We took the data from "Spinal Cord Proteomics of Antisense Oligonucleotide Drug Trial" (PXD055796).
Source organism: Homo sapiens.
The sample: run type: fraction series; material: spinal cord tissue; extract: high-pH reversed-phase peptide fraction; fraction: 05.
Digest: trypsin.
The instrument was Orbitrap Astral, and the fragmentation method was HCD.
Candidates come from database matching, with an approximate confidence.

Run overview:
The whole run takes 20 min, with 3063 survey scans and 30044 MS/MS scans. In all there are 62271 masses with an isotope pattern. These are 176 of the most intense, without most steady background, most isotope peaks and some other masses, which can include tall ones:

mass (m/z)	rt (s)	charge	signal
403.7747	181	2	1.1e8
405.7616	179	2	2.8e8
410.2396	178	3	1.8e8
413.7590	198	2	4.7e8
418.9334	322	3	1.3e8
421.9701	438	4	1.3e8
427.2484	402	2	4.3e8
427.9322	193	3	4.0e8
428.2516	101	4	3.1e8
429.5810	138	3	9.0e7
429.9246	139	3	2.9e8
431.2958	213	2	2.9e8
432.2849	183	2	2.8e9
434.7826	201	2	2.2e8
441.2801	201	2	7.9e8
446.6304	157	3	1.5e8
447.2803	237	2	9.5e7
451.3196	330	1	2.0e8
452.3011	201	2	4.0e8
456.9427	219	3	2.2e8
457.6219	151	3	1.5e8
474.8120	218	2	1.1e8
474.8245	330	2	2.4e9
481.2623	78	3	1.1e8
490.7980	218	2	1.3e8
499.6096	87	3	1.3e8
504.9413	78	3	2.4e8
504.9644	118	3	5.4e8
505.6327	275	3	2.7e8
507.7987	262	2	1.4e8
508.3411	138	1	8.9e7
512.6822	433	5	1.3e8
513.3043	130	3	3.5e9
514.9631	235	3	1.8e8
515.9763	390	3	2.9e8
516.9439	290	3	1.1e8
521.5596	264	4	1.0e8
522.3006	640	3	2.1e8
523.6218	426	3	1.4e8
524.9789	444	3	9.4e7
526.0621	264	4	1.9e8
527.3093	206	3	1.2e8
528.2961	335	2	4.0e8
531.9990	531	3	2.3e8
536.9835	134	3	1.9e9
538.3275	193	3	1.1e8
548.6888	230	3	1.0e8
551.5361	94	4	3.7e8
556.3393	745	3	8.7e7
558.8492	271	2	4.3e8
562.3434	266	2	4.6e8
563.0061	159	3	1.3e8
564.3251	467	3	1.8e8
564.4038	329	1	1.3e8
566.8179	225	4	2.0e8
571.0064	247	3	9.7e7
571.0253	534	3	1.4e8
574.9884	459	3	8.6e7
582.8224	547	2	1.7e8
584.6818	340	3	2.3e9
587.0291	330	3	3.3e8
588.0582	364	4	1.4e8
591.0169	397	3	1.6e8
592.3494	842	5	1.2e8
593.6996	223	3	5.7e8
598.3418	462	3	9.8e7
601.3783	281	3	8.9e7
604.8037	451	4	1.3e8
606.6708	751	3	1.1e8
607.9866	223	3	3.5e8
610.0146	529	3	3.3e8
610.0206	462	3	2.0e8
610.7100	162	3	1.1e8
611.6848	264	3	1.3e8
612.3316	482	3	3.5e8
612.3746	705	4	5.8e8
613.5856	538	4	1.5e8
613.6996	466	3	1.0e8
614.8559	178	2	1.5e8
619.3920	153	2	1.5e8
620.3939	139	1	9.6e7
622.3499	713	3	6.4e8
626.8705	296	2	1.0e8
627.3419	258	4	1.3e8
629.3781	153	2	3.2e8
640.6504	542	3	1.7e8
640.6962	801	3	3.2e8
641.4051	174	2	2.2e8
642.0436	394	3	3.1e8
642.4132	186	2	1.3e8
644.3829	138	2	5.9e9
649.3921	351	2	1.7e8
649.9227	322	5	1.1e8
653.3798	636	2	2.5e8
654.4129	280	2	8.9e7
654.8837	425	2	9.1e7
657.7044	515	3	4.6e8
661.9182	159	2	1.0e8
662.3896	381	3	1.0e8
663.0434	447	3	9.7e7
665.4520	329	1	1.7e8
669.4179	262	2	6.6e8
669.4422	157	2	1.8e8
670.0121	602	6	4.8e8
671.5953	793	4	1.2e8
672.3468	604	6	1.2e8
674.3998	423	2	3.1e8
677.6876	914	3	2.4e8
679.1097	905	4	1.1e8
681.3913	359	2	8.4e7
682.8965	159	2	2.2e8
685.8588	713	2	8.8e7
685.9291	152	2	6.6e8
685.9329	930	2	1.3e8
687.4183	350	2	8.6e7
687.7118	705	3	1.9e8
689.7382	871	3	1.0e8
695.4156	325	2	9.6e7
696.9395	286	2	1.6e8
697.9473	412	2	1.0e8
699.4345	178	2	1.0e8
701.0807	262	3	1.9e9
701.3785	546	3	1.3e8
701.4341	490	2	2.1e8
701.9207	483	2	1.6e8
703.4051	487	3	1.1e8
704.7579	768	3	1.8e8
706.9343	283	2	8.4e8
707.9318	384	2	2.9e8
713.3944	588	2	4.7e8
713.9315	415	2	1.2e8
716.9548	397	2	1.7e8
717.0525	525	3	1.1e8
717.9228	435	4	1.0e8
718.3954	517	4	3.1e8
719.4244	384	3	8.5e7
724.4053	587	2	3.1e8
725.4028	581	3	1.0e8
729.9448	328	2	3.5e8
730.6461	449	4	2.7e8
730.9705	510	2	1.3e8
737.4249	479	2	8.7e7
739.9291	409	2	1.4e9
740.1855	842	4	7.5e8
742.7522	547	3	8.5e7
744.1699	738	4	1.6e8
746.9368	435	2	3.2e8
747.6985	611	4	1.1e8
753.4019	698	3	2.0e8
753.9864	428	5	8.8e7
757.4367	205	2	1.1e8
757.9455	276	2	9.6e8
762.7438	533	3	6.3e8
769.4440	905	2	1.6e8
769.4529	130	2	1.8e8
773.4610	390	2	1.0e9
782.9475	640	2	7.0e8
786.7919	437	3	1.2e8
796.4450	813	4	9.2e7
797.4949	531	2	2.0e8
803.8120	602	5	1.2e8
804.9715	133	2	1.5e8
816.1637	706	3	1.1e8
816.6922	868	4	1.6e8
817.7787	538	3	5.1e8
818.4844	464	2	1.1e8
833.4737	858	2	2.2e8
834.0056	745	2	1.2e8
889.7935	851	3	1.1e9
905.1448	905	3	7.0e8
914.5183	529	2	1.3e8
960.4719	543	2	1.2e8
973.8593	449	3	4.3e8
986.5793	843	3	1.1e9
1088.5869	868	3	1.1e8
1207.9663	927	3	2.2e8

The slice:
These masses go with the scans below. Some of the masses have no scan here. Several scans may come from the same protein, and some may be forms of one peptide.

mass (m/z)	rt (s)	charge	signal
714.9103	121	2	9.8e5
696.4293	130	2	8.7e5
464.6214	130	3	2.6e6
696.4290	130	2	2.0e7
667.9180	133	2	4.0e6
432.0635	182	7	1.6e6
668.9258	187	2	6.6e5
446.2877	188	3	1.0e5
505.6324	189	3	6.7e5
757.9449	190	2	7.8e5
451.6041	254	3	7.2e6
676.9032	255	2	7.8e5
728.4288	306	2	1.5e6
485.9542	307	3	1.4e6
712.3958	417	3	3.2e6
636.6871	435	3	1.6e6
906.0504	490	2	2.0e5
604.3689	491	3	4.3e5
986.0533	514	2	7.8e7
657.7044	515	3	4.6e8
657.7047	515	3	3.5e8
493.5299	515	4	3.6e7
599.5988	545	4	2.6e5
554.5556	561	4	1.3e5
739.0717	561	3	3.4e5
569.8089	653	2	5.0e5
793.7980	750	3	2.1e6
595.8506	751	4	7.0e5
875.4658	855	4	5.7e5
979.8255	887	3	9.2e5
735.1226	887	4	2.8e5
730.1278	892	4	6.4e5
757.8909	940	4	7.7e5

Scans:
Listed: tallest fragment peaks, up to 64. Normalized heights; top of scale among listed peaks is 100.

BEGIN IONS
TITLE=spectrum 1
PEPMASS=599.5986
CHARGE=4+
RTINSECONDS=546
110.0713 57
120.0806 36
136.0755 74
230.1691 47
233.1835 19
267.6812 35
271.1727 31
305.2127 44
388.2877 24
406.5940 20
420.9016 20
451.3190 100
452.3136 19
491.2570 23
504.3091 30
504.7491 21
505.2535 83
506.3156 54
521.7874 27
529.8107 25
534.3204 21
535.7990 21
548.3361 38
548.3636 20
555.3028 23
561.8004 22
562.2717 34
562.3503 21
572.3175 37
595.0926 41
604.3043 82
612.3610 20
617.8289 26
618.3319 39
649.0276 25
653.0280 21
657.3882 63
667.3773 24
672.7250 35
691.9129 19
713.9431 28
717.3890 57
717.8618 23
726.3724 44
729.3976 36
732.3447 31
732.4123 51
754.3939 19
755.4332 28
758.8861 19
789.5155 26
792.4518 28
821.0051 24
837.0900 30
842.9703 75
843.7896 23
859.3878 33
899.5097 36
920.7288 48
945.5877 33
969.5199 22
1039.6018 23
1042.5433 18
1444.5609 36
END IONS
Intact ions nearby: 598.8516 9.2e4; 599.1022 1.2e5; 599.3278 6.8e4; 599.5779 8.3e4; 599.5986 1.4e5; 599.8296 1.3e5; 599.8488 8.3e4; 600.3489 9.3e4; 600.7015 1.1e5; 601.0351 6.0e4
Sequences that fit:
1. [TMTpro]-QAYVDK[TMTpro]LEELM[Oxidation]K[TMTpro] (99%)
Source protein: Heat shock protein 105 kDa (HSPH1, Q92598)
Annotated peaks: 136.0755 -> immonium Y | 305.2127 -> whole tag | 451.3190 -> y1 | 504.3091 -> b2 | 595.0926 -> p-H2O^4 | 657.3882 -> b6^2 | 667.3773 -> b3 | 842.9703 -> b9^2 | 899.5097 -> b10^2 | 969.5199 -> y5

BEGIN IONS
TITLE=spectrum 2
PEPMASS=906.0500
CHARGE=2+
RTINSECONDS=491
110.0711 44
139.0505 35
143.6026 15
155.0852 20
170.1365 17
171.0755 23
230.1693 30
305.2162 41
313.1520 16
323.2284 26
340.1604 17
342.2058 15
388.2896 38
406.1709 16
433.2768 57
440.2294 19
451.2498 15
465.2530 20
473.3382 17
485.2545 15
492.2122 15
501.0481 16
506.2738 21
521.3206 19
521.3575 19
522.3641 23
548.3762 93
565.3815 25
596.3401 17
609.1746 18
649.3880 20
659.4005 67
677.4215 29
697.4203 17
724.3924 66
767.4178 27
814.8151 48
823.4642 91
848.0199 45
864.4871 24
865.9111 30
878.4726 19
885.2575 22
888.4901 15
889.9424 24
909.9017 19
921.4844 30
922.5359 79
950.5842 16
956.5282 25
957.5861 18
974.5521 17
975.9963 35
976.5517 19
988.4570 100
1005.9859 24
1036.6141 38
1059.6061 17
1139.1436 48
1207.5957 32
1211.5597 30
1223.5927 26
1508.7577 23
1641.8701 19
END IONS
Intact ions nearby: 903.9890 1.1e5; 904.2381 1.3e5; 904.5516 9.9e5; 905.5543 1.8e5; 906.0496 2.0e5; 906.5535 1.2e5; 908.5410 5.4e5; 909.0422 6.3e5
Sequences that fit:
1. [TMTpro]-QYQVVLVEPK[TMTpro] (99%)
Source protein: 2',3'-cyclic-nucleotide 3'-phosphodiesterase (CNP, P09543)
Annotated peaks: 305.2162 -> whole tag | 342.2058 -> int. LVE | 433.2768 -> b1 | 548.3762 -> y2 | 596.3401 -> b2 | 659.4005 -> y3-H2O | 677.4215 -> y3 | 724.3924 -> b3 | 823.4642 -> b4 | 922.5359 -> b5

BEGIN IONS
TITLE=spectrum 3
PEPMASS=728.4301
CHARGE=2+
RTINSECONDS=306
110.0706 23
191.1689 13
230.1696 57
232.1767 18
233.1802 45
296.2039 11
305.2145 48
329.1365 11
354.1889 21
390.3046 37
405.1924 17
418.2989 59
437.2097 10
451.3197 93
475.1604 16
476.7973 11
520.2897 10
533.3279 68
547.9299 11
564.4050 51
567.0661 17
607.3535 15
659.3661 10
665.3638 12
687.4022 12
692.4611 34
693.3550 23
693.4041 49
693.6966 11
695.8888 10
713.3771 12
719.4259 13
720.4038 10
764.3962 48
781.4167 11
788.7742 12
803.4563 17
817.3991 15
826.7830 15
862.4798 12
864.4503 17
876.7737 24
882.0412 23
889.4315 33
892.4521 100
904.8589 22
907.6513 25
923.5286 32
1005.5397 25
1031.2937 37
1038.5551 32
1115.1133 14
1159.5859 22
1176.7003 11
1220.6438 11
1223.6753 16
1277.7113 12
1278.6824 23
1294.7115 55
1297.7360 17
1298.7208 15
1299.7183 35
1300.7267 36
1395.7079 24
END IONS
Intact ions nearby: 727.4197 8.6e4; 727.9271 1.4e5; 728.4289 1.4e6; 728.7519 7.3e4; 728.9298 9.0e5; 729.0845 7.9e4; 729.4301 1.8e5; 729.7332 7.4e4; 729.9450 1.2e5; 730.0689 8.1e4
Sequences that fit:
1. [TMTpro]-LDC[Carbamidomethyl]AQLK[TMTpro] (99%)
Source protein: 2',3'-cyclic-nucleotide 3'-phosphodiesterase (CNP, P09543)
Annotated peaks: 305.2145 -> whole tag | 390.3046 -> a1 | 418.2989 -> b1 | 451.3197 -> y1 | 475.1604 -> int. DC[Carbamidomethyl]AQ | 533.3279 -> b2 | 564.4050 -> y2 | 665.3638 -> a3 | 692.4611 -> y3 | 693.3550 -> b3 | 719.4259 -> p-H2O^2 | 764.3962 -> b4 | 892.4521 -> b5 | 923.5286 -> y5 | 1005.5397 -> b6 | 1038.5551 -> y6

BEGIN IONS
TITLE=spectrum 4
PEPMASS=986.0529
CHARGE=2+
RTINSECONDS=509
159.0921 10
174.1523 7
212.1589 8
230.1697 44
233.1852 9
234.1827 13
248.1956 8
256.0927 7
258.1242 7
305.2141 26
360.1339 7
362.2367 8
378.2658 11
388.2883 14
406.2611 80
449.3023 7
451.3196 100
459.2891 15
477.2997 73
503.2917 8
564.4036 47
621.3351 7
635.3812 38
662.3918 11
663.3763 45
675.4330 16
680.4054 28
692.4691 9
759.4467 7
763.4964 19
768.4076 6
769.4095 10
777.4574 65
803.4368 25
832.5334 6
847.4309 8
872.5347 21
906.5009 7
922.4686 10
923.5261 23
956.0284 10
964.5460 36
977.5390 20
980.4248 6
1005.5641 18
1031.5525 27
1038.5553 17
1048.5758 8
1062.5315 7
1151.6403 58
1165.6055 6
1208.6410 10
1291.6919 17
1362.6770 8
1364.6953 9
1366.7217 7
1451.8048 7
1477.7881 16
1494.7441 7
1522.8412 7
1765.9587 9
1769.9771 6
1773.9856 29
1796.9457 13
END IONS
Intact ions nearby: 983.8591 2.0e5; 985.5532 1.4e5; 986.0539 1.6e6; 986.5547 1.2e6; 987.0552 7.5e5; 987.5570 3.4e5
Sequences that fit:
1. [TMTpro]-TAWRLDC[Carbamidomethyl]AQLK[TMTpro] via the M+1 peak (90%)
Source protein: 2',3'-cyclic-nucleotide 3'-phosphodiesterase (CNP, P09543)
Annotated peaks: 159.0921 -> immonium W | 258.1242 -> int. AW | 305.2141 -> whole tag | 360.1339 -> int. C[Carbamidomethyl]AQ | 378.2658 -> a1 | 406.2611 -> b1 | 449.3023 -> a2 | 451.3196 -> y1 | 459.2891 -> b2-H2O | 477.2997 -> b2 | 564.4036 -> y2 | 635.3812 -> a3 | 663.3763 -> b3 | 675.4330 -> y3-NH3 | 763.4964 -> y4 | 906.5009 -> y5-NH3 | 923.5261 -> y5 | 1038.5553 -> y6 | 1151.6403 -> y7

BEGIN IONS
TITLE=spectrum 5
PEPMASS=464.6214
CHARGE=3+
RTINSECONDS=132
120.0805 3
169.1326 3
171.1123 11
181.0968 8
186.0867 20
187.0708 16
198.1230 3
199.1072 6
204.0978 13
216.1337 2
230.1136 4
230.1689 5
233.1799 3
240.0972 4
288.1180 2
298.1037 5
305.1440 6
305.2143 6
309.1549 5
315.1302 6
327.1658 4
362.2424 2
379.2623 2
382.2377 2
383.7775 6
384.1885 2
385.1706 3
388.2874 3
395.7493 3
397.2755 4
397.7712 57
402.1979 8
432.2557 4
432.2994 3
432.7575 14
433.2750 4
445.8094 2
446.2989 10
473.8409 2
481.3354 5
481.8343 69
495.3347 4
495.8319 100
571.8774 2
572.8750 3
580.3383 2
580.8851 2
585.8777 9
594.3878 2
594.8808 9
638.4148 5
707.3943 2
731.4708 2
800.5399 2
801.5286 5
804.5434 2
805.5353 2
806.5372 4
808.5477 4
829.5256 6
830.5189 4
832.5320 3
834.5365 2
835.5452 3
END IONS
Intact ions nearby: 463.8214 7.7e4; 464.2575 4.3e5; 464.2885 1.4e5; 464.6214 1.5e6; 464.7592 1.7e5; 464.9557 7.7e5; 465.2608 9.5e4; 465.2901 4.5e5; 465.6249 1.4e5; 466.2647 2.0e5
Sequences that fit:
1. [TMTpro]-GK[TMTpro]PVPTQG (99%)
Source protein: 2',3'-cyclic-nucleotide 3'-phosphodiesterase (CNP, P09543)
Annotated peaks: 171.1123 -> int. PT-CO | 181.0968 -> int. PT-H2O | 186.0867 -> y2-H2O | 187.0708 -> y2-NH3 | 199.1072 -> int. PT | 204.0978 -> y2 | 230.1136 -> int. TQ | 288.1180 -> y3-NH3 | 305.1440 -> y3 | 305.2143 -> whole tag | 309.1549 -> int. PTQ-H2O | 327.1658 -> int. PTQ | 384.1885 -> y4-H2O | 385.1706 -> y4-NH3 | 397.7712 -> b2^2 | 402.1979 -> y4 | 446.2989 -> b3^2 | 495.8319 -> b4^2 | 585.8777 -> b6-H2O^2 | 594.8808 -> b6^2

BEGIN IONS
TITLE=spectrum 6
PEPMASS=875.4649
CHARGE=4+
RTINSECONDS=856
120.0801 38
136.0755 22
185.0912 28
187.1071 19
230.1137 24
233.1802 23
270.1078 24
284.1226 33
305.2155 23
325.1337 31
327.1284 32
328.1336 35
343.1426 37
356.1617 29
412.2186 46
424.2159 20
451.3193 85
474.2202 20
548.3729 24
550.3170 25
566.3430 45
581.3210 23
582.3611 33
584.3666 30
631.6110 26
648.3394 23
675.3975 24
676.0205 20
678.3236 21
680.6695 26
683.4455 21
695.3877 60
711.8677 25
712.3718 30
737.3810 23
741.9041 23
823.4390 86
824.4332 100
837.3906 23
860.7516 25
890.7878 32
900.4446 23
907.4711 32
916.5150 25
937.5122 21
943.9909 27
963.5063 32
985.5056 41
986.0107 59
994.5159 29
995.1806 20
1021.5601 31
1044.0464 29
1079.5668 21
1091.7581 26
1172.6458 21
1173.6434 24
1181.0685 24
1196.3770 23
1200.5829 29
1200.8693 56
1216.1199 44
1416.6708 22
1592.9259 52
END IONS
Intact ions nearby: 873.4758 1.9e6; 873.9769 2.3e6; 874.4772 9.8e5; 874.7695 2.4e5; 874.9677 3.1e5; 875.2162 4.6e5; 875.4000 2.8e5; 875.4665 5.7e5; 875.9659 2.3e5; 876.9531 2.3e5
Sequences that fit:
1. [TMTpro]-FEPPLFHPNVYPSGTVC[Carbamidomethyl]LSILEEDK[TMTpro] via the M+2 peak (99%)
Source protein: SUMO-conjugating enzyme UBC9 (UBE2I, P63279)
Annotated peaks: 120.0801 -> immonium F | 136.0755 -> immonium Y | 305.2155 -> whole tag | 451.3193 -> y1 | 566.3430 -> y2 | 581.3210 -> b2 | 695.3877 -> y3 | 741.9041 -> b10^2 | 823.4390 -> b11^2 | 824.4332 -> y4 | 937.5122 -> y5 | 943.9909 -> b14^2 | 985.5056 -> b15-H2O^2 | 986.0107 -> b15-NH3^2 | 994.5159 -> b15^2 | 1044.0464 -> b16^2 | 1172.6458 -> b7 | 1173.6434 -> b7 M+1

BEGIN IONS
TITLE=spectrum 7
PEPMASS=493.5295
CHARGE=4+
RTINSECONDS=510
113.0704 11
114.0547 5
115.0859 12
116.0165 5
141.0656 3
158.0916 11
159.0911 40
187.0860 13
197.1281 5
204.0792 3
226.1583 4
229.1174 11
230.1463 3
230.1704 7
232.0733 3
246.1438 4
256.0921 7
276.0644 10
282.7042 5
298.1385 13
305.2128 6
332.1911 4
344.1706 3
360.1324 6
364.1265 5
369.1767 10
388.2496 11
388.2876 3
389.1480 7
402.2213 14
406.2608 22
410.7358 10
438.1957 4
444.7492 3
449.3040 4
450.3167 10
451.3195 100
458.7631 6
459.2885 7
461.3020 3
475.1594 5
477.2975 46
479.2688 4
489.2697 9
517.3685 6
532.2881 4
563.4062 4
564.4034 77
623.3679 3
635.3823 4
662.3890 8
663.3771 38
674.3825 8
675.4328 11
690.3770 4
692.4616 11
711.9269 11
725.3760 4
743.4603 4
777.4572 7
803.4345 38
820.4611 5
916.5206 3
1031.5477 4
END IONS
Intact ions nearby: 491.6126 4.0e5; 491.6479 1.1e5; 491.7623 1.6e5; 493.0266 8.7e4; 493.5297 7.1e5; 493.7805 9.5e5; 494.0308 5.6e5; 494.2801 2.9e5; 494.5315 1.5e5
Against scan 3, the neutral mass is about 515.24 Da heavier. The peaks in common include scan 3's y1, y2 and y3.
Sequences that fit:
1. [TMTpro]-TAWR[Deamidated]LDC[Carbamidomethyl]AQLK[TMTpro] (90%)
Source protein: 2',3'-cyclic-nucleotide 3'-phosphodiesterase (CNP, P09543)
Annotated peaks: 159.0911 -> immonium W | 204.0792 -> int. C[Carbamidomethyl]A-CO | 229.1174 -> int. LD | 232.0733 -> int. C[Carbamidomethyl]A | 276.0644 -> int. DC[Carbamidomethyl] | 282.7042 -> y2^2 | 305.2128 -> whole tag | 344.1706 -> int. WR[Deamidated] | 360.1324 -> int. C[Carbamidomethyl]AQ | 389.1480 -> int. LDC[Carbamidomethyl] | 402.2213 -> b4-NH3^2 | 406.2608 -> b1 | 410.7358 -> b4^2 | 449.3040 -> a2 | 451.3195 -> y1 | 458.7631 -> b5-NH3^2 | 459.2885 -> b2-H2O | 475.1594 -> int. DC[Carbamidomethyl]AQ | 477.2975 -> b2 | 489.2697 -> p-NH3^4 | 564.4034 -> y2 | 635.3823 -> a3 | 663.3771 -> b3 | 675.4328 -> y3-NH3 | 692.4616 -> y3 | 803.4345 -> b4-NH3 | 820.4611 -> b4 | 916.5206 -> b5-NH3 | 1031.5477 -> b6-NH3

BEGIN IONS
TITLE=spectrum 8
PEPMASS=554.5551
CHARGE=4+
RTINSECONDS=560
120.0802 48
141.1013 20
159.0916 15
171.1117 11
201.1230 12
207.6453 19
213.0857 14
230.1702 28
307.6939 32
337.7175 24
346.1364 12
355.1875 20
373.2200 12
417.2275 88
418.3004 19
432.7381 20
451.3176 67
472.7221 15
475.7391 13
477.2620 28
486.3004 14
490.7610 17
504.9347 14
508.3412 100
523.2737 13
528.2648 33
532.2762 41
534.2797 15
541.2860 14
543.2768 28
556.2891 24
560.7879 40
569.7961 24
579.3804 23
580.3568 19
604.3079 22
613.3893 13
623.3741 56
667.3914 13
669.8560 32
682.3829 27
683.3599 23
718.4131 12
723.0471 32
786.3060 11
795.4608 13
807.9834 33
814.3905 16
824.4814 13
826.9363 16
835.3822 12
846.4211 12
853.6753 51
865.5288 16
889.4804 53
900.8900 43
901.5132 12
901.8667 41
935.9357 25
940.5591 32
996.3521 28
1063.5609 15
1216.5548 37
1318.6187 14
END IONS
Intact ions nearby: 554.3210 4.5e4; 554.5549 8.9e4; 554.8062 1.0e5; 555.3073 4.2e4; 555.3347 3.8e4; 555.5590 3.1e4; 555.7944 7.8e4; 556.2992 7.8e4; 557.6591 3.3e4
Sequences that fit:
1. [TMTpro]-HLYDFTGNLNLDGK[TMTpro] (99%)
Source protein: Phospholipid-transporting ATPase IB (ATP8A2, Q9NTI2)
Annotated peaks: 120.0802 -> immonium F | 417.2275 -> b4^2 | 451.3176 -> y1 | 490.7610 -> b5^2 | 508.3412 -> y2 | 532.2762 -> b6-H2O^2 | 541.2860 -> b6^2 | 560.7879 -> b7-H2O^2 | 569.7961 -> b7^2 | 623.3741 -> y3 | 683.3599 -> b9^2 | 1063.5609 -> b6-H2O

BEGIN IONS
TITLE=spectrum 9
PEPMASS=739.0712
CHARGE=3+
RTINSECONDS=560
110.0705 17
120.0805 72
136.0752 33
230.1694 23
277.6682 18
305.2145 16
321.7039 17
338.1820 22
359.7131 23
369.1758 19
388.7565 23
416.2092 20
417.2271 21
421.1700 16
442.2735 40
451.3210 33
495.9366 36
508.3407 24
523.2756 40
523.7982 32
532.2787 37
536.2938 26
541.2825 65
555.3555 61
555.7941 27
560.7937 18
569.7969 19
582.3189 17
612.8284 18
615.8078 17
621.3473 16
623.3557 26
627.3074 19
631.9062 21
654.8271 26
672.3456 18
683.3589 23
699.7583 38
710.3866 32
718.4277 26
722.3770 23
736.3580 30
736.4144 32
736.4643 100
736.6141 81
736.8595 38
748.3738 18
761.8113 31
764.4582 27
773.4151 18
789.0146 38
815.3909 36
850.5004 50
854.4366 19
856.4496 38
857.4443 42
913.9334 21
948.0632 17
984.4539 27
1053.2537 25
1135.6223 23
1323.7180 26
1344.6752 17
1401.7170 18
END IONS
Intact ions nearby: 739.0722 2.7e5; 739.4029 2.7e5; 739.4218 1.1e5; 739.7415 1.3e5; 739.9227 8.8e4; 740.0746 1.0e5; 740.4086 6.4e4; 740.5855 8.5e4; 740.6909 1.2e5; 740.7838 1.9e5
The same neutral mass as scan 8, in a different charge state and at about the same time. The peaks in common include scan 8's b4^2, b6^2, b7^2, b9^2, y1 and y2.
Sequences that fit:
1. [TMTpro]-HLYDFTGNLNLDGK[TMTpro] (99%)
Source protein: Phospholipid-transporting ATPase IB (ATP8A2, Q9NTI2)
Annotated peaks: 110.0705 -> immonium H | 120.0805 -> immonium F | 136.0752 -> immonium Y | 305.2145 -> whole tag | 359.7131 -> b3^2 | 417.2271 -> b4^2 | 421.1700 -> int. DFTG | 442.2735 -> b1 | 451.3210 -> y1 | 508.3407 -> y2 | 532.2787 -> b6-H2O^2 | 541.2825 -> b6^2 | 555.3555 -> b2 | 560.7937 -> b7-H2O^2 | 569.7969 -> b7^2 | 683.3589 -> b9^2 | 718.4277 -> b3 | 850.5004 -> y5 | 854.4366 -> b12^2

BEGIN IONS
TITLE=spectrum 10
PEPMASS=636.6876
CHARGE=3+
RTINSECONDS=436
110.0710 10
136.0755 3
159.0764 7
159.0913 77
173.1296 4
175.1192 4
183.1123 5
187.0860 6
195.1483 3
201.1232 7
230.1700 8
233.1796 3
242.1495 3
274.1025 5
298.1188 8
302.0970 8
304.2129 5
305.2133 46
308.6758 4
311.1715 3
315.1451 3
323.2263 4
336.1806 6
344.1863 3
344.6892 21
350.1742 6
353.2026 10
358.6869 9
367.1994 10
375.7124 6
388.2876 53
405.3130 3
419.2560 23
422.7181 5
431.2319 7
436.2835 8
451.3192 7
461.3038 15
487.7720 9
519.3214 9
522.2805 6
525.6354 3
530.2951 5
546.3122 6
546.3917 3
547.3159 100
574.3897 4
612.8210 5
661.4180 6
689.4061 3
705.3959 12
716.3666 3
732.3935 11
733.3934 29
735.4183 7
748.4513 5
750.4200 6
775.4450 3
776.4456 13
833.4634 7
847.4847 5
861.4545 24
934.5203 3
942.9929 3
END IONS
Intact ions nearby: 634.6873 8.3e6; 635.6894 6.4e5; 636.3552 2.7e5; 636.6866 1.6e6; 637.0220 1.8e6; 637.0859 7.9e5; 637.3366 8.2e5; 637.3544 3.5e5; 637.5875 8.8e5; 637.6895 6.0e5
Sequences that fit:
1. [TMTpro]-NQWQLSADD[Dehydrated]LK[TMTpro] (80%)
2. [TMTpro]-NQWQLSAD[Dehydrated]DLK[TMTpro] (5%)
3. something else (15%)
The peaks do not settle the modification site.
Source protein: 2',3'-cyclic-nucleotide 3'-phosphodiesterase (CNP, P09543)
Annotated peaks (first sequence): 159.0764 -> int. SA | 159.0913 -> immonium W | 173.1296 -> int. LS-CO | 183.1123 -> int. LS-H2O | 201.1232 -> int. LS | 242.1495 -> int. QL | 274.1025 -> int. SAD | 305.2133 -> whole tag | 315.1451 -> int. QW | 419.2560 -> b1 | 451.3192 -> y1 | 519.3214 -> a2 | 530.2951 -> b2-NH3 | 546.3917 -> y2-H2O | 547.3159 -> b2 | 661.4180 -> y3 | 705.3959 -> a3 | 716.3666 -> b3-NH3 | 733.3934 -> b3 | 776.4456 -> y4 | 833.4634 -> a4 | 847.4847 -> y5 | 861.4545 -> b4 | 934.5203 -> y6

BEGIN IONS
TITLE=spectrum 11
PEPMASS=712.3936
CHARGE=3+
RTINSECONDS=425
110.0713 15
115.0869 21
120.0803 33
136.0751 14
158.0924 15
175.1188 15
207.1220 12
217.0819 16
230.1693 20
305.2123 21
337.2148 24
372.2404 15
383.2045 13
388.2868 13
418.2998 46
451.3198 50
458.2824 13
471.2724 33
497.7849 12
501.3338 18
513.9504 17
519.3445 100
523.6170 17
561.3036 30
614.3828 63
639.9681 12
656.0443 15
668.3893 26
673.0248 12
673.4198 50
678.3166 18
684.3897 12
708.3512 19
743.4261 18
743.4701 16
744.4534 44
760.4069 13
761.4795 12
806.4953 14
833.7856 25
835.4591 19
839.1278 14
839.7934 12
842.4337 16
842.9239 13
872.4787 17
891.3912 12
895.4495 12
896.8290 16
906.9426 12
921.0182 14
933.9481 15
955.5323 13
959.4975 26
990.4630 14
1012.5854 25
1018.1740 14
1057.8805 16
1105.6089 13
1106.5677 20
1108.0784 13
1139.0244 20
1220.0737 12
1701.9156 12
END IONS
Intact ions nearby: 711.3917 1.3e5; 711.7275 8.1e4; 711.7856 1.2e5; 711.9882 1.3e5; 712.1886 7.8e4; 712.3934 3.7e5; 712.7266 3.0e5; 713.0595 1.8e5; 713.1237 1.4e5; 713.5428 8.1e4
Sequences that fit:
1. [TMTpro]-ITPGAR[Deamidated]GAFSEEYK[TMTpro] (90%)
Source protein: 2',3'-cyclic-nucleotide 3'-phosphodiesterase (CNP, P09543)
Annotated peaks: 120.0803 -> immonium F | 136.0751 -> immonium Y | 217.0819 -> int. SE | 305.2123 -> whole tag | 383.2045 -> int. PGAR[Deamidated] | 418.2998 -> b1 | 451.3198 -> y1 | 471.2724 -> b7-NH3^2 | 501.3338 -> b2-H2O | 519.3445 -> b2 | 614.3828 -> y2 | 673.4198 -> b4 | 743.4261 -> y3 | 744.4534 -> b5 | 842.9239 -> b13^2 | 872.4787 -> y4 | 959.4975 -> y5 | 1012.5854 -> b8-NH3 | 1106.5677 -> y6

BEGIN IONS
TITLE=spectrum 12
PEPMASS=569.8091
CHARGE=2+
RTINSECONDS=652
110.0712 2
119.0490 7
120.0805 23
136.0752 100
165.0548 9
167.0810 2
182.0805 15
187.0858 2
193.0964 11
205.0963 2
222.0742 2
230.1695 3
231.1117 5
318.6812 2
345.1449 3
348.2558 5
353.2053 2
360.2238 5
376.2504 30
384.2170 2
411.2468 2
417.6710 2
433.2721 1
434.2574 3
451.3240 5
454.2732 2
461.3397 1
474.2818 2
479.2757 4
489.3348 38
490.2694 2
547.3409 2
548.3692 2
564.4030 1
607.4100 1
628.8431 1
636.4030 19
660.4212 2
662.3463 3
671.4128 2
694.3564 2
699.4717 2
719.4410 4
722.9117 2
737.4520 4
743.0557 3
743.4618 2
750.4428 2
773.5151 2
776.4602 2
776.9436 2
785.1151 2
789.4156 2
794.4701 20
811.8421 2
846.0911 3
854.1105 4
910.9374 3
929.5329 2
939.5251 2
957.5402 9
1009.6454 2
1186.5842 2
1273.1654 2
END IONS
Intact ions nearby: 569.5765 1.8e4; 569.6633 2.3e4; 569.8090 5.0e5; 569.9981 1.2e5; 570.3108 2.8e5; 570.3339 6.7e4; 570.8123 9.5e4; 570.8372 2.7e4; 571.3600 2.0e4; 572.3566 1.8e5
Sequences that fit:
1. [TMTpro]-AIFTGYY (99%)
Source protein: 2',3'-cyclic-nucleotide 3'-phosphodiesterase (CNP, P09543)
Annotated peaks: 120.0805 -> immonium F | 136.0752 -> immonium Y | 182.0805 -> y1 | 345.1449 -> y2 | 348.2558 -> a1 | 376.2504 -> b1 | 461.3397 -> a2 | 489.3348 -> b2 | 636.4030 -> b3 | 719.4410 -> b4-H2O | 737.4520 -> b4 | 776.4602 -> b5-H2O | 794.4701 -> b5 | 939.5251 -> b6-H2O | 957.5402 -> b6

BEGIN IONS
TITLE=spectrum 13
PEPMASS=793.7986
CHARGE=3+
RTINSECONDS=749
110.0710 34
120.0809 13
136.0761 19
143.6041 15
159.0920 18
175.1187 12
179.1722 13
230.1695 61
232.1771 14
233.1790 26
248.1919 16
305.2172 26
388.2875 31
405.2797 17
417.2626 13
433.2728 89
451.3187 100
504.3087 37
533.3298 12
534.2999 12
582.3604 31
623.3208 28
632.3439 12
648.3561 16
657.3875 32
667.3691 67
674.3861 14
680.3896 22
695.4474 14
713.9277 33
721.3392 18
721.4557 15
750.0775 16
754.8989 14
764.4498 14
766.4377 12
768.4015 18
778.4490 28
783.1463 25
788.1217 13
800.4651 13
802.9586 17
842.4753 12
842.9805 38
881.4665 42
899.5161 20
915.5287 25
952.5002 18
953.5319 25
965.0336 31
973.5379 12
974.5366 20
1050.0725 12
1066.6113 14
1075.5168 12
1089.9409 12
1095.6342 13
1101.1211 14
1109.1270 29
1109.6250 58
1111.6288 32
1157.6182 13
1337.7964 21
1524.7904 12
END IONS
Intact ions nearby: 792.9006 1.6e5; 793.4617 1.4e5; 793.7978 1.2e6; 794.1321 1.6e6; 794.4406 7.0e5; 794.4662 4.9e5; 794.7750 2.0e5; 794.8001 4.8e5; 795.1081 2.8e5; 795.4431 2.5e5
Compared with scan 1, the neutral mass is about 15.99 Da lighter. Recurring here: that scan's b2, b3, b6^2, b9^2, b10^2 and y1. Moved by the same mass: that scan's y5 to 953.5319.
Sequences that fit:
1. [TMTpro]-QAYVDK[TMTpro]LEELMK[TMTpro] (99%)
Source protein: Heat shock protein 105 kDa (HSPH1, Q92598)
Annotated peaks: 136.0761 -> immonium Y | 405.2797 -> a1 | 433.2728 -> b1 | 451.3187 -> y1 | 504.3087 -> b2 | 582.3604 -> y2 | 657.3875 -> b6^2 | 667.3691 -> b3 | 695.4474 -> y3 | 713.9277 -> b7^2 | 766.4377 -> b4 | 778.4490 -> b8^2 | 788.1217 -> p-NH3^3 | 842.9805 -> b9^2 | 881.4665 -> b5 | 899.5161 -> b10^2 | 953.5319 -> y5 | 965.0336 -> b11^2 | 1066.6113 -> y6

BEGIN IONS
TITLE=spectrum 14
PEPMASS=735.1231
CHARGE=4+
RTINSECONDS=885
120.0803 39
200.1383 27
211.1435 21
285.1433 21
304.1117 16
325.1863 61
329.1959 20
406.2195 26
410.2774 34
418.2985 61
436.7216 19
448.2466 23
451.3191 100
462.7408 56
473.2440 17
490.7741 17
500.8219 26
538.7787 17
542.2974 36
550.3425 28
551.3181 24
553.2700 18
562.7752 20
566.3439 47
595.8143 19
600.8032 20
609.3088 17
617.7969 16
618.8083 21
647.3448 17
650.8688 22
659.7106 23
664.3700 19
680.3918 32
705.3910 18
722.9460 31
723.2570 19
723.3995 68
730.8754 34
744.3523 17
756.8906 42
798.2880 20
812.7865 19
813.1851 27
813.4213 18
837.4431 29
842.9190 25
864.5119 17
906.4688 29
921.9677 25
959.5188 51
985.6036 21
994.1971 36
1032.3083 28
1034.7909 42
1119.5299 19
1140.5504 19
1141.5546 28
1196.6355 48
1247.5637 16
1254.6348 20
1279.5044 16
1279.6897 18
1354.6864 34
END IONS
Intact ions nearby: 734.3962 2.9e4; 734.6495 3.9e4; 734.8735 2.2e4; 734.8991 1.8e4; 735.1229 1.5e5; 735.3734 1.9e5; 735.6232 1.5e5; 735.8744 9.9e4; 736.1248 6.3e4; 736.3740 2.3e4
Sequences that fit:
1. [TMTpro]-LMSSNSTDLPLNIEC[Carbamidomethyl]FMNDK[TMTpro] (99%)
Source protein: Heat shock protein 105 kDa (HSPH1, Q92598)
Annotated peaks: 120.0803 -> immonium F | 304.1117 -> int. STD | 325.1863 -> int. PLN | 406.2195 -> y4^2 | 418.2985 -> b1 | 451.3191 -> y1 | 566.3439 -> y2 | 680.3918 -> y3 | 705.3910 -> b4-H2O | 723.3995 -> b4 | 837.4431 -> b5 | 842.9190 -> y11^2 | 906.4688 -> b6-H2O | 1140.5504 -> b8 | 1247.5637 -> y7

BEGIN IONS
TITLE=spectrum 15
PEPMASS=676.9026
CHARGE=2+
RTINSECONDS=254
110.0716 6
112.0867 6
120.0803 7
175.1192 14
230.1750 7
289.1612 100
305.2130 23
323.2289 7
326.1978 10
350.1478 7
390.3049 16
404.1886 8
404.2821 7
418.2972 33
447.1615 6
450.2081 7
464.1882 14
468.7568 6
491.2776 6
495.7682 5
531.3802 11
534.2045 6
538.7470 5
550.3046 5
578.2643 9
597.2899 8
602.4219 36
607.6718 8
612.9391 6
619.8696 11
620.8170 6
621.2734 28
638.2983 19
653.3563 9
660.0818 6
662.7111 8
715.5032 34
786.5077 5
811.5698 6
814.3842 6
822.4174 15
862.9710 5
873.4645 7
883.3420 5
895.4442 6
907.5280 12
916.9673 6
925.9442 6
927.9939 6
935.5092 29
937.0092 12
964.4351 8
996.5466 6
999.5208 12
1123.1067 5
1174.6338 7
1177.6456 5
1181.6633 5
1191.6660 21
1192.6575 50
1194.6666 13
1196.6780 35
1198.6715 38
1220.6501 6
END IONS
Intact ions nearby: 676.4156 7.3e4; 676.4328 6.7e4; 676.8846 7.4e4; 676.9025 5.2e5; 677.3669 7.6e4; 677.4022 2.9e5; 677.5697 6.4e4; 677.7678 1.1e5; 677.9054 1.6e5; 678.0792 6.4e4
Sequences that fit:
1. [TMTpro]-IIALPHDNR (99%)
Source protein: WD repeat-containing protein 37 (WDR37, Q9Y2I8)
Annotated peaks: 110.0716 -> immonium H | 112.0867 -> immonium R-NH3 | 175.1192 -> y1 | 289.1612 -> y2 | 305.2130 -> whole tag | 350.1478 -> int. PHD | 390.3049 -> a1 | 404.1886 -> y3 | 418.2972 -> b1 | 464.1882 -> int. PHDN | 531.3802 -> b2 | 602.4219 -> b3 | 621.2734 -> y5-NH3 | 638.2983 -> y5 | 715.5032 -> b4 | 822.4174 -> y7 | 935.5092 -> y8

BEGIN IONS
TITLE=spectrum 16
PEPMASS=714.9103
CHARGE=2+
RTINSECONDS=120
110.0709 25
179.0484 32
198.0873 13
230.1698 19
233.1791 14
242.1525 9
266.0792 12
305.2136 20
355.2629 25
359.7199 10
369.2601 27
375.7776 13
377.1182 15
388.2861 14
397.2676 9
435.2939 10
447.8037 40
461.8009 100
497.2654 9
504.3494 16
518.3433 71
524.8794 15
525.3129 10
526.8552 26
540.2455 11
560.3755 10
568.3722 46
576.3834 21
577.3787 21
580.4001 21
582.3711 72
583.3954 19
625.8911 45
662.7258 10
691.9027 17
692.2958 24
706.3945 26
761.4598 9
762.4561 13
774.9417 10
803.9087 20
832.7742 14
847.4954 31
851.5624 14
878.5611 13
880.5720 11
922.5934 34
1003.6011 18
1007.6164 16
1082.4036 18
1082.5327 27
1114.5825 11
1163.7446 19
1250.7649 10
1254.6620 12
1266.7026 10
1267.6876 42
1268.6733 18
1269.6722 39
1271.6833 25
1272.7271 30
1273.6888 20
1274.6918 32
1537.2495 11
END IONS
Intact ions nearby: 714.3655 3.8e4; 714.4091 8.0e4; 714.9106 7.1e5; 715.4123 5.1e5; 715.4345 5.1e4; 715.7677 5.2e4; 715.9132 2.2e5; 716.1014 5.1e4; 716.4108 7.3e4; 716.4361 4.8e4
Sequences that fit:
1. [TMTpro]-K[TMTpro]GGALQSC[Carbamidomethyl] (95%)
Source protein: 2',3'-cyclic-nucleotide 3'-phosphodiesterase (CNP, P09543)
Annotated peaks: 179.0484 -> y1 | 266.0792 -> y2 | 305.2136 -> whole tag | 377.1182 -> y3-NH3 | 461.8009 -> b4^2 | 518.3433 -> b5^2 | 582.3711 -> b6^2 | 625.8911 -> b7^2 | 692.2958 -> y7 | 706.3945 -> p-NH3^2 | 851.5624 -> b3 | 922.5934 -> b4 | 1163.7446 -> b6 | 1250.7649 -> b7

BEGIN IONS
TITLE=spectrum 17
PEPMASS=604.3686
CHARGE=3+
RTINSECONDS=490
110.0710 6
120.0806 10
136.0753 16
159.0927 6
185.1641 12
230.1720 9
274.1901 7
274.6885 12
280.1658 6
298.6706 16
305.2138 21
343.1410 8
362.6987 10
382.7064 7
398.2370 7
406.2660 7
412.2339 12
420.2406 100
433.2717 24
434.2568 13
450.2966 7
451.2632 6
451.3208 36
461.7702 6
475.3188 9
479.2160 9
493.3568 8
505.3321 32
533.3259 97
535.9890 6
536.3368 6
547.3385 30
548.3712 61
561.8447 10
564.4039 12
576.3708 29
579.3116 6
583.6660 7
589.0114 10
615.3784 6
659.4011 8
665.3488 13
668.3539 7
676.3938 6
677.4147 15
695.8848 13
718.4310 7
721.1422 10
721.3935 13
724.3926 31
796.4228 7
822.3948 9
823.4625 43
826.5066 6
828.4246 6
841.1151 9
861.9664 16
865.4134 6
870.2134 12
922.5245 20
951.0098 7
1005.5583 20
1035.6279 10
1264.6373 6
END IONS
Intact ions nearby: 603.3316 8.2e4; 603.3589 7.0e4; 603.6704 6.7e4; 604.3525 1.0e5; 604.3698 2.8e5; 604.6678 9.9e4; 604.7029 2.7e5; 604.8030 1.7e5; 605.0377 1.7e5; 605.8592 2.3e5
The same neutral mass as scan 2, in a different charge state and at about the same time. Shared peaks include that scan's b1, b3, b4, b5, y2 and y3.
Sequences that fit:
1. [TMTpro]-QYQVVLVEPK[TMTpro] (99%)
Source protein: 2',3'-cyclic-nucleotide 3'-phosphodiesterase (CNP, P09543)
Annotated peaks: 136.0753 -> immonium Y | 274.6885 -> y2^2 | 305.2138 -> whole tag | 433.2717 -> b1 | 451.3208 -> y1 | 548.3712 -> y2 | 579.3116 -> b2-NH3 | 659.4011 -> y3-H2O | 677.4147 -> y3 | 724.3926 -> b3 | 823.4625 -> b4 | 922.5245 -> b5

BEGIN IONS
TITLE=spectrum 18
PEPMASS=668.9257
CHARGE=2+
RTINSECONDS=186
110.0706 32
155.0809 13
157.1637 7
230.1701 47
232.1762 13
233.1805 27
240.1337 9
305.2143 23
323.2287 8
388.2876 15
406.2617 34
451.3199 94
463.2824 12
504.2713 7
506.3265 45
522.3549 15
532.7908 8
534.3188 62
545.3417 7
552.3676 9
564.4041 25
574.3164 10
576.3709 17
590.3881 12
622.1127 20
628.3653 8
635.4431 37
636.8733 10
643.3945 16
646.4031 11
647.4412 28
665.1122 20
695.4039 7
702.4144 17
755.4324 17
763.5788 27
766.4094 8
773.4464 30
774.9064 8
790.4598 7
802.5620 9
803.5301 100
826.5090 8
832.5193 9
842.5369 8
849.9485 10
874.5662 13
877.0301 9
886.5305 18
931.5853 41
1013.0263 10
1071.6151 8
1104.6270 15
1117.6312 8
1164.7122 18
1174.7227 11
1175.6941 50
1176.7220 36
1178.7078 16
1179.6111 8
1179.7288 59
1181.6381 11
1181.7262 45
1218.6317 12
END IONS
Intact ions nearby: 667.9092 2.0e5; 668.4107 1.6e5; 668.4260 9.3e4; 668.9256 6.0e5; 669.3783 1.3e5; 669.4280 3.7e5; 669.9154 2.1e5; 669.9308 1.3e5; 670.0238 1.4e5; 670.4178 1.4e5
Sequences that fit:
1. [TMTpro]-TGAPAAIK[TMTpro] (98%)
Source protein: Macrophage-capping protein (CAPG, P40121)
Annotated peaks: 240.1337 -> int. APA | 305.2143 -> whole tag | 406.2617 -> b1 | 451.3199 -> y1 | 463.2824 -> b2 | 506.3265 -> a3 | 534.3188 -> b3 | 564.4041 -> y2 | 635.4431 -> y3 | 702.4144 -> b5 | 755.4324 -> b6-H2O | 773.4464 -> b6 | 803.5301 -> y5 | 874.5662 -> y6 | 886.5305 -> b7 | 931.5853 -> y7

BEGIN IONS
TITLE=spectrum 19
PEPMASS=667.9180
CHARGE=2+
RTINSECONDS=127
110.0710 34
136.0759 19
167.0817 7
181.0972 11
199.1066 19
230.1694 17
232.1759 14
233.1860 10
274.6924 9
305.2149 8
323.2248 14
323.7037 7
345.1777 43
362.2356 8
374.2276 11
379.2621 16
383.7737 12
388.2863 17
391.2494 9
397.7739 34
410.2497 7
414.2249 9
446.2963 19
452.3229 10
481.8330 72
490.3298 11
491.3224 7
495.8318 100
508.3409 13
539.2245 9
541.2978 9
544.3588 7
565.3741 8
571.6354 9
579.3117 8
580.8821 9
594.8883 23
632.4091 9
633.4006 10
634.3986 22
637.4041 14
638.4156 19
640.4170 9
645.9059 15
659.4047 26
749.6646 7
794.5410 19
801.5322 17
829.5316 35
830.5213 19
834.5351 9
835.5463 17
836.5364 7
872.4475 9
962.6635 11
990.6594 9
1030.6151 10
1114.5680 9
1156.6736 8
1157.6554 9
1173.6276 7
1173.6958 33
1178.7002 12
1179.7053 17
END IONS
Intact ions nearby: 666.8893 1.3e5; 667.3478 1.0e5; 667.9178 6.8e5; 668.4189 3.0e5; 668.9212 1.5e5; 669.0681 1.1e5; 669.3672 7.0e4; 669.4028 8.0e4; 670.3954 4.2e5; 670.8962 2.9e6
Compared with scan 5, this peptide measures about 57.02 Da lighter. Shared peaks include scan 5's b4^2 and b6^2. Shifted by that mass: that scan's y4 to 345.1777 (y3 here).
Sequences that fit:
1. [TMTpro]-GK[TMTpro]PVPTQ (85%)
2. something else (15%)
Source protein: 2',3'-cyclic-nucleotide 3'-phosphodiesterase (CNP, P09543)
Annotated peaks: 305.2149 -> whole tag | 345.1777 -> y3 | 362.2356 -> b1 | 495.8318 -> b4^2 | 541.2978 -> y5 | 544.3588 -> b5^2 | 594.8883 -> b6^2 | 659.4047 -> p-NH3^2 | 794.5410 -> b2 | 962.6635 -> a4 | 990.6594 -> b4

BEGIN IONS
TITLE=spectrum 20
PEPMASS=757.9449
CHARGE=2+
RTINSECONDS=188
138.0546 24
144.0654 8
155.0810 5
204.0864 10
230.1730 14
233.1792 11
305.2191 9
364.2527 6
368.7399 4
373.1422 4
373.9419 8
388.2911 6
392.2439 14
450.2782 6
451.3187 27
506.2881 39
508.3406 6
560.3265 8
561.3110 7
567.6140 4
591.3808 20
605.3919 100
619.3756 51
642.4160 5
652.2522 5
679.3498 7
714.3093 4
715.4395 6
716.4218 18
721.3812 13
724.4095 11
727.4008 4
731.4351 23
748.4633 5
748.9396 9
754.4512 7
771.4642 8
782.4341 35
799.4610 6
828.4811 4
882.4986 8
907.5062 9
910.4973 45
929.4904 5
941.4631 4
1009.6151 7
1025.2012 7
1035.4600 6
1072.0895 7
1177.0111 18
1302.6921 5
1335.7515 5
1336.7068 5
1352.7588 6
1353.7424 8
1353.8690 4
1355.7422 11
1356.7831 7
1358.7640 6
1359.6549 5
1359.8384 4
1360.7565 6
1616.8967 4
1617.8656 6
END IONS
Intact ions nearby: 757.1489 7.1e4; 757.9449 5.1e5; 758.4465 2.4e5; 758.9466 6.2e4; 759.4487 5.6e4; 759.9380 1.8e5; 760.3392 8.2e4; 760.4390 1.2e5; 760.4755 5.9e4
Sequences that fit:
1. [TMTpro]-SNLYQPGK[TMTpro] (99%)
Source protein: Contactin-associated protein-like 4 (CNTNAP4, Q9C0A0)
Annotated peaks: 155.0810 -> int. PG | 364.2527 -> a1 | 392.2439 -> b1 | 451.3187 -> y1 | 506.2881 -> b2 | 508.3406 -> y2 | 591.3808 -> a3 | 605.3919 -> y3 | 619.3756 -> b3 | 715.4395 -> y4-H2O | 716.4218 -> y4-NH3 | 748.9396 -> p-H2O^2 | 782.4341 -> b4 | 882.4986 -> a5 | 910.4973 -> b5

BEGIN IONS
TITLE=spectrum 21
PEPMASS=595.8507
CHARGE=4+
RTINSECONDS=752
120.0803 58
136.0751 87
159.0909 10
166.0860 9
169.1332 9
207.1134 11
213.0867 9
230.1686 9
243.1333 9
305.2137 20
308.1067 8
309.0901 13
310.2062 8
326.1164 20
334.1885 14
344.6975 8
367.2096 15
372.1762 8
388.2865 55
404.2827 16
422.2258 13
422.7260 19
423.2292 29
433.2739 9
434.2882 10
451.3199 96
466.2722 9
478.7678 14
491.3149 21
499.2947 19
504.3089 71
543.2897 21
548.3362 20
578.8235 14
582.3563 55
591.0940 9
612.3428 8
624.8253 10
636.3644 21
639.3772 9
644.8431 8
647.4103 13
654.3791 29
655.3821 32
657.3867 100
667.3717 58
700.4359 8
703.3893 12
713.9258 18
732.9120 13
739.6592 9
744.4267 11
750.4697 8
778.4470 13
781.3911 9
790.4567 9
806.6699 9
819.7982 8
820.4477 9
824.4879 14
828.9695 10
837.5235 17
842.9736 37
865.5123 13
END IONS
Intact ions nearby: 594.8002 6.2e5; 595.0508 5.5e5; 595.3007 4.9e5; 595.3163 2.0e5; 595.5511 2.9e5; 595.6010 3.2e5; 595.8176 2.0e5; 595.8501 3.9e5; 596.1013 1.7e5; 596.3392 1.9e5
Sequences that fit:
1. [TMTpro]-QAYVDK[TMTpro]LEELMK[TMTpro] via the M+1 peak (99%)
Source protein: Heat shock protein 105 kDa (HSPH1, Q92598)
Annotated peaks: 136.0751 -> immonium Y | 243.1333 -> int. LE | 305.2137 -> whole tag | 372.1762 -> int. LEE | 433.2739 -> b1 | 434.2882 -> y1-NH3 | 451.3199 -> y1 | 504.3089 -> b2 | 548.3362 -> int. DK[TMTpro] | 582.3563 -> y2 | 591.0940 -> p-H2O^4 | 639.3772 -> a3 | 657.3867 -> b6^2 | 667.3717 -> b3 | 713.9258 -> b7^2 | 778.4470 -> b8^2 | 790.4567 -> int. DK[TMTpro]LE | 824.4879 -> y4 | 842.9736 -> b9^2

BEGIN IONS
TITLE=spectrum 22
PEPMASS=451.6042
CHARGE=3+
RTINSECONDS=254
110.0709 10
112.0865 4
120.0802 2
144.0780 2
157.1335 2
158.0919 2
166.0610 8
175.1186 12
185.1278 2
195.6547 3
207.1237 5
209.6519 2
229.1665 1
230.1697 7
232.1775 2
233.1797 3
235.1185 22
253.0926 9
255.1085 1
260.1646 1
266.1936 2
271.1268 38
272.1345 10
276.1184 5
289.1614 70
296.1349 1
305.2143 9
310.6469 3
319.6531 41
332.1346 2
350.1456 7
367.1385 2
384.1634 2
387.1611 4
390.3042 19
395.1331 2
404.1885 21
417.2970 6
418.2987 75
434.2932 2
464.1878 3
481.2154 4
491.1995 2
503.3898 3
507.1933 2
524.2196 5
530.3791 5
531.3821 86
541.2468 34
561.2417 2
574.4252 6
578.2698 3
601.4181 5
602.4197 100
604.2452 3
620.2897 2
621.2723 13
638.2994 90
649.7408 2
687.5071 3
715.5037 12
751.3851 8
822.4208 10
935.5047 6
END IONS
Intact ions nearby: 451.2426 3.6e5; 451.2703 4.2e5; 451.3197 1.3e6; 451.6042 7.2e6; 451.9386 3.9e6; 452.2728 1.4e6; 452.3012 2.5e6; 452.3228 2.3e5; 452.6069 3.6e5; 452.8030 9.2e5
The same neutral mass as scan 15, at another charge and at about the same time. Shared peaks include that scan's b3, b4, y1, y2, y3, y5, y7 and y8.
Sequences that fit:
1. [TMTpro]-IIALPHDNR (99%)
Source protein: WD repeat-containing protein 37 (WDR37, Q9Y2I8)
Annotated peaks: 110.0709 -> immonium H | 112.0865 -> immonium R-NH3 | 157.1335 -> int. IA-CO | 158.0919 -> y1-NH3 | 175.1186 -> y1 | 185.1278 -> int. IA | 207.1237 -> int. PH-CO | 235.1185 -> int. PH | 253.0926 -> int. HD | 271.1268 -> y4^2 | 272.1345 -> y2-NH3 | 289.1614 -> y2 | 305.2143 -> whole tag | 310.6469 -> y5-H2O^2 | 319.6531 -> y5^2 | 350.1456 -> int. PHD | 367.1385 -> int. HDN | 387.1611 -> y3-NH3 | 390.3042 -> a1 | 404.1885 -> y3 | 418.2987 -> b1 | 464.1878 -> int. PHDN | 503.3898 -> a2 | 524.2196 -> y4-NH3 | 531.3821 -> b2 | 541.2468 -> y4 | 574.4252 -> a3 | 602.4197 -> b3 | 620.2897 -> y5-H2O | 621.2723 -> y5-NH3 | 638.2994 -> y5 | 687.5071 -> a4 | 715.5037 -> b4 | 751.3851 -> y6 | 822.4208 -> y7 | 935.5047 -> y8

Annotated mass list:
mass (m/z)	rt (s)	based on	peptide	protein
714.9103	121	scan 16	[TMTpro]-K[TMTpro]GGALQSC[Carbamidomethyl]	CNP
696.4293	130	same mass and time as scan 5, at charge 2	[TMTpro]-GK[TMTpro]PVPTQG	CNP
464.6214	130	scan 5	[TMTpro]-GK[TMTpro]PVPTQG	CNP
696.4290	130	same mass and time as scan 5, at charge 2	[TMTpro]-GK[TMTpro]PVPTQG	CNP
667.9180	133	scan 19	[TMTpro]-GK[TMTpro]PVPTQ	CNP
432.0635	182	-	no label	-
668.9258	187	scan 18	[TMTpro]-TGAPAAIK[TMTpro]	CAPG
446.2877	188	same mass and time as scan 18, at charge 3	[TMTpro]-TGAPAAIK[TMTpro]	CAPG
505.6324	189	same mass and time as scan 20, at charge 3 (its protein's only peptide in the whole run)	[TMTpro]-SNLYQPGK[TMTpro]	CNTNAP4 (rests on one peptide)
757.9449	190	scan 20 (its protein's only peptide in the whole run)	[TMTpro]-SNLYQPGK[TMTpro]	CNTNAP4 (rests on one peptide)
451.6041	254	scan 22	[TMTpro]-IIALPHDNR	WDR37
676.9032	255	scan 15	[TMTpro]-IIALPHDNR	WDR37
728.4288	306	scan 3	[TMTpro]-LDC[Carbamidomethyl]AQLK[TMTpro]	CNP
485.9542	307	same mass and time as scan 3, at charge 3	[TMTpro]-LDC[Carbamidomethyl]AQLK[TMTpro]	CNP
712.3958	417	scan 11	[TMTpro]-ITPGAR[Deamidated]GAFSEEYK[TMTpro]	CNP
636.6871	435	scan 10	[TMTpro]-NQWQLSADD[Dehydrated]LK[TMTpro] (site uncertain)	CNP
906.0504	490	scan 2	[TMTpro]-QYQVVLVEPK[TMTpro]	CNP
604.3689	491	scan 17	[TMTpro]-QYQVVLVEPK[TMTpro]	CNP
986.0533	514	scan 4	[TMTpro]-TAWRLDC[Carbamidomethyl]AQLK[TMTpro] via the M+1 peak	CNP
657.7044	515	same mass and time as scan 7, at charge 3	[TMTpro]-TAWR[Deamidated]LDC[Carbamidomethyl]AQLK[TMTpro]	CNP
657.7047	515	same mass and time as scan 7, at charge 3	[TMTpro]-TAWR[Deamidated]LDC[Carbamidomethyl]AQLK[TMTpro]	CNP
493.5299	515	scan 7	[TMTpro]-TAWR[Deamidated]LDC[Carbamidomethyl]AQLK[TMTpro]	CNP
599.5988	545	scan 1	[TMTpro]-QAYVDK[TMTpro]LEELM[Oxidation]K[TMTpro]	HSPH1
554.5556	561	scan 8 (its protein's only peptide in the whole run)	[TMTpro]-HLYDFTGNLNLDGK[TMTpro]	ATP8A2 (rests on one peptide)
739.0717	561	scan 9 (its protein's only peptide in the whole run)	[TMTpro]-HLYDFTGNLNLDGK[TMTpro]	ATP8A2 (rests on one peptide)
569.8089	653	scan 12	[TMTpro]-AIFTGYY	CNP
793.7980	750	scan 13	[TMTpro]-QAYVDK[TMTpro]LEELMK[TMTpro]	HSPH1
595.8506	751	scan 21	[TMTpro]-QAYVDK[TMTpro]LEELMK[TMTpro] via the M+1 peak	HSPH1
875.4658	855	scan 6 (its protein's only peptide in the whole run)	[TMTpro]-FEPPLFHPNVYPSGTVC[Carbamidomethyl]LSILEEDK[TMTpro] via the M+2 peak	UBE2I (rests on one peptide)
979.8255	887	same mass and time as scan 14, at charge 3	[TMTpro]-LMSSNSTDLPLNIEC[Carbamidomethyl]FMNDK[TMTpro]	HSPH1
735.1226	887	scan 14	[TMTpro]-LMSSNSTDLPLNIEC[Carbamidomethyl]FMNDK[TMTpro]	HSPH1
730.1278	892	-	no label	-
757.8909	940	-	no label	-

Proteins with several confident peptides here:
- Scans 1, 13, 14 and 21: 2 peptides of Heat shock protein 105 kDa (HSPH1, Q92598). These scans cover residues 276-295 and 686-697 of its 858 residues.
- Scans 2, 3, 4, 5, 7, 10, 11, 12, 16, 17 and 19: 9 peptides of 2',3'-cyclic-nucleotide 3'-phosphodiesterase (CNP, P09543). These scans cover residues 88-101, 142-162, 165-175, 392-398, 401-408 and 411-418 of its 421 residues.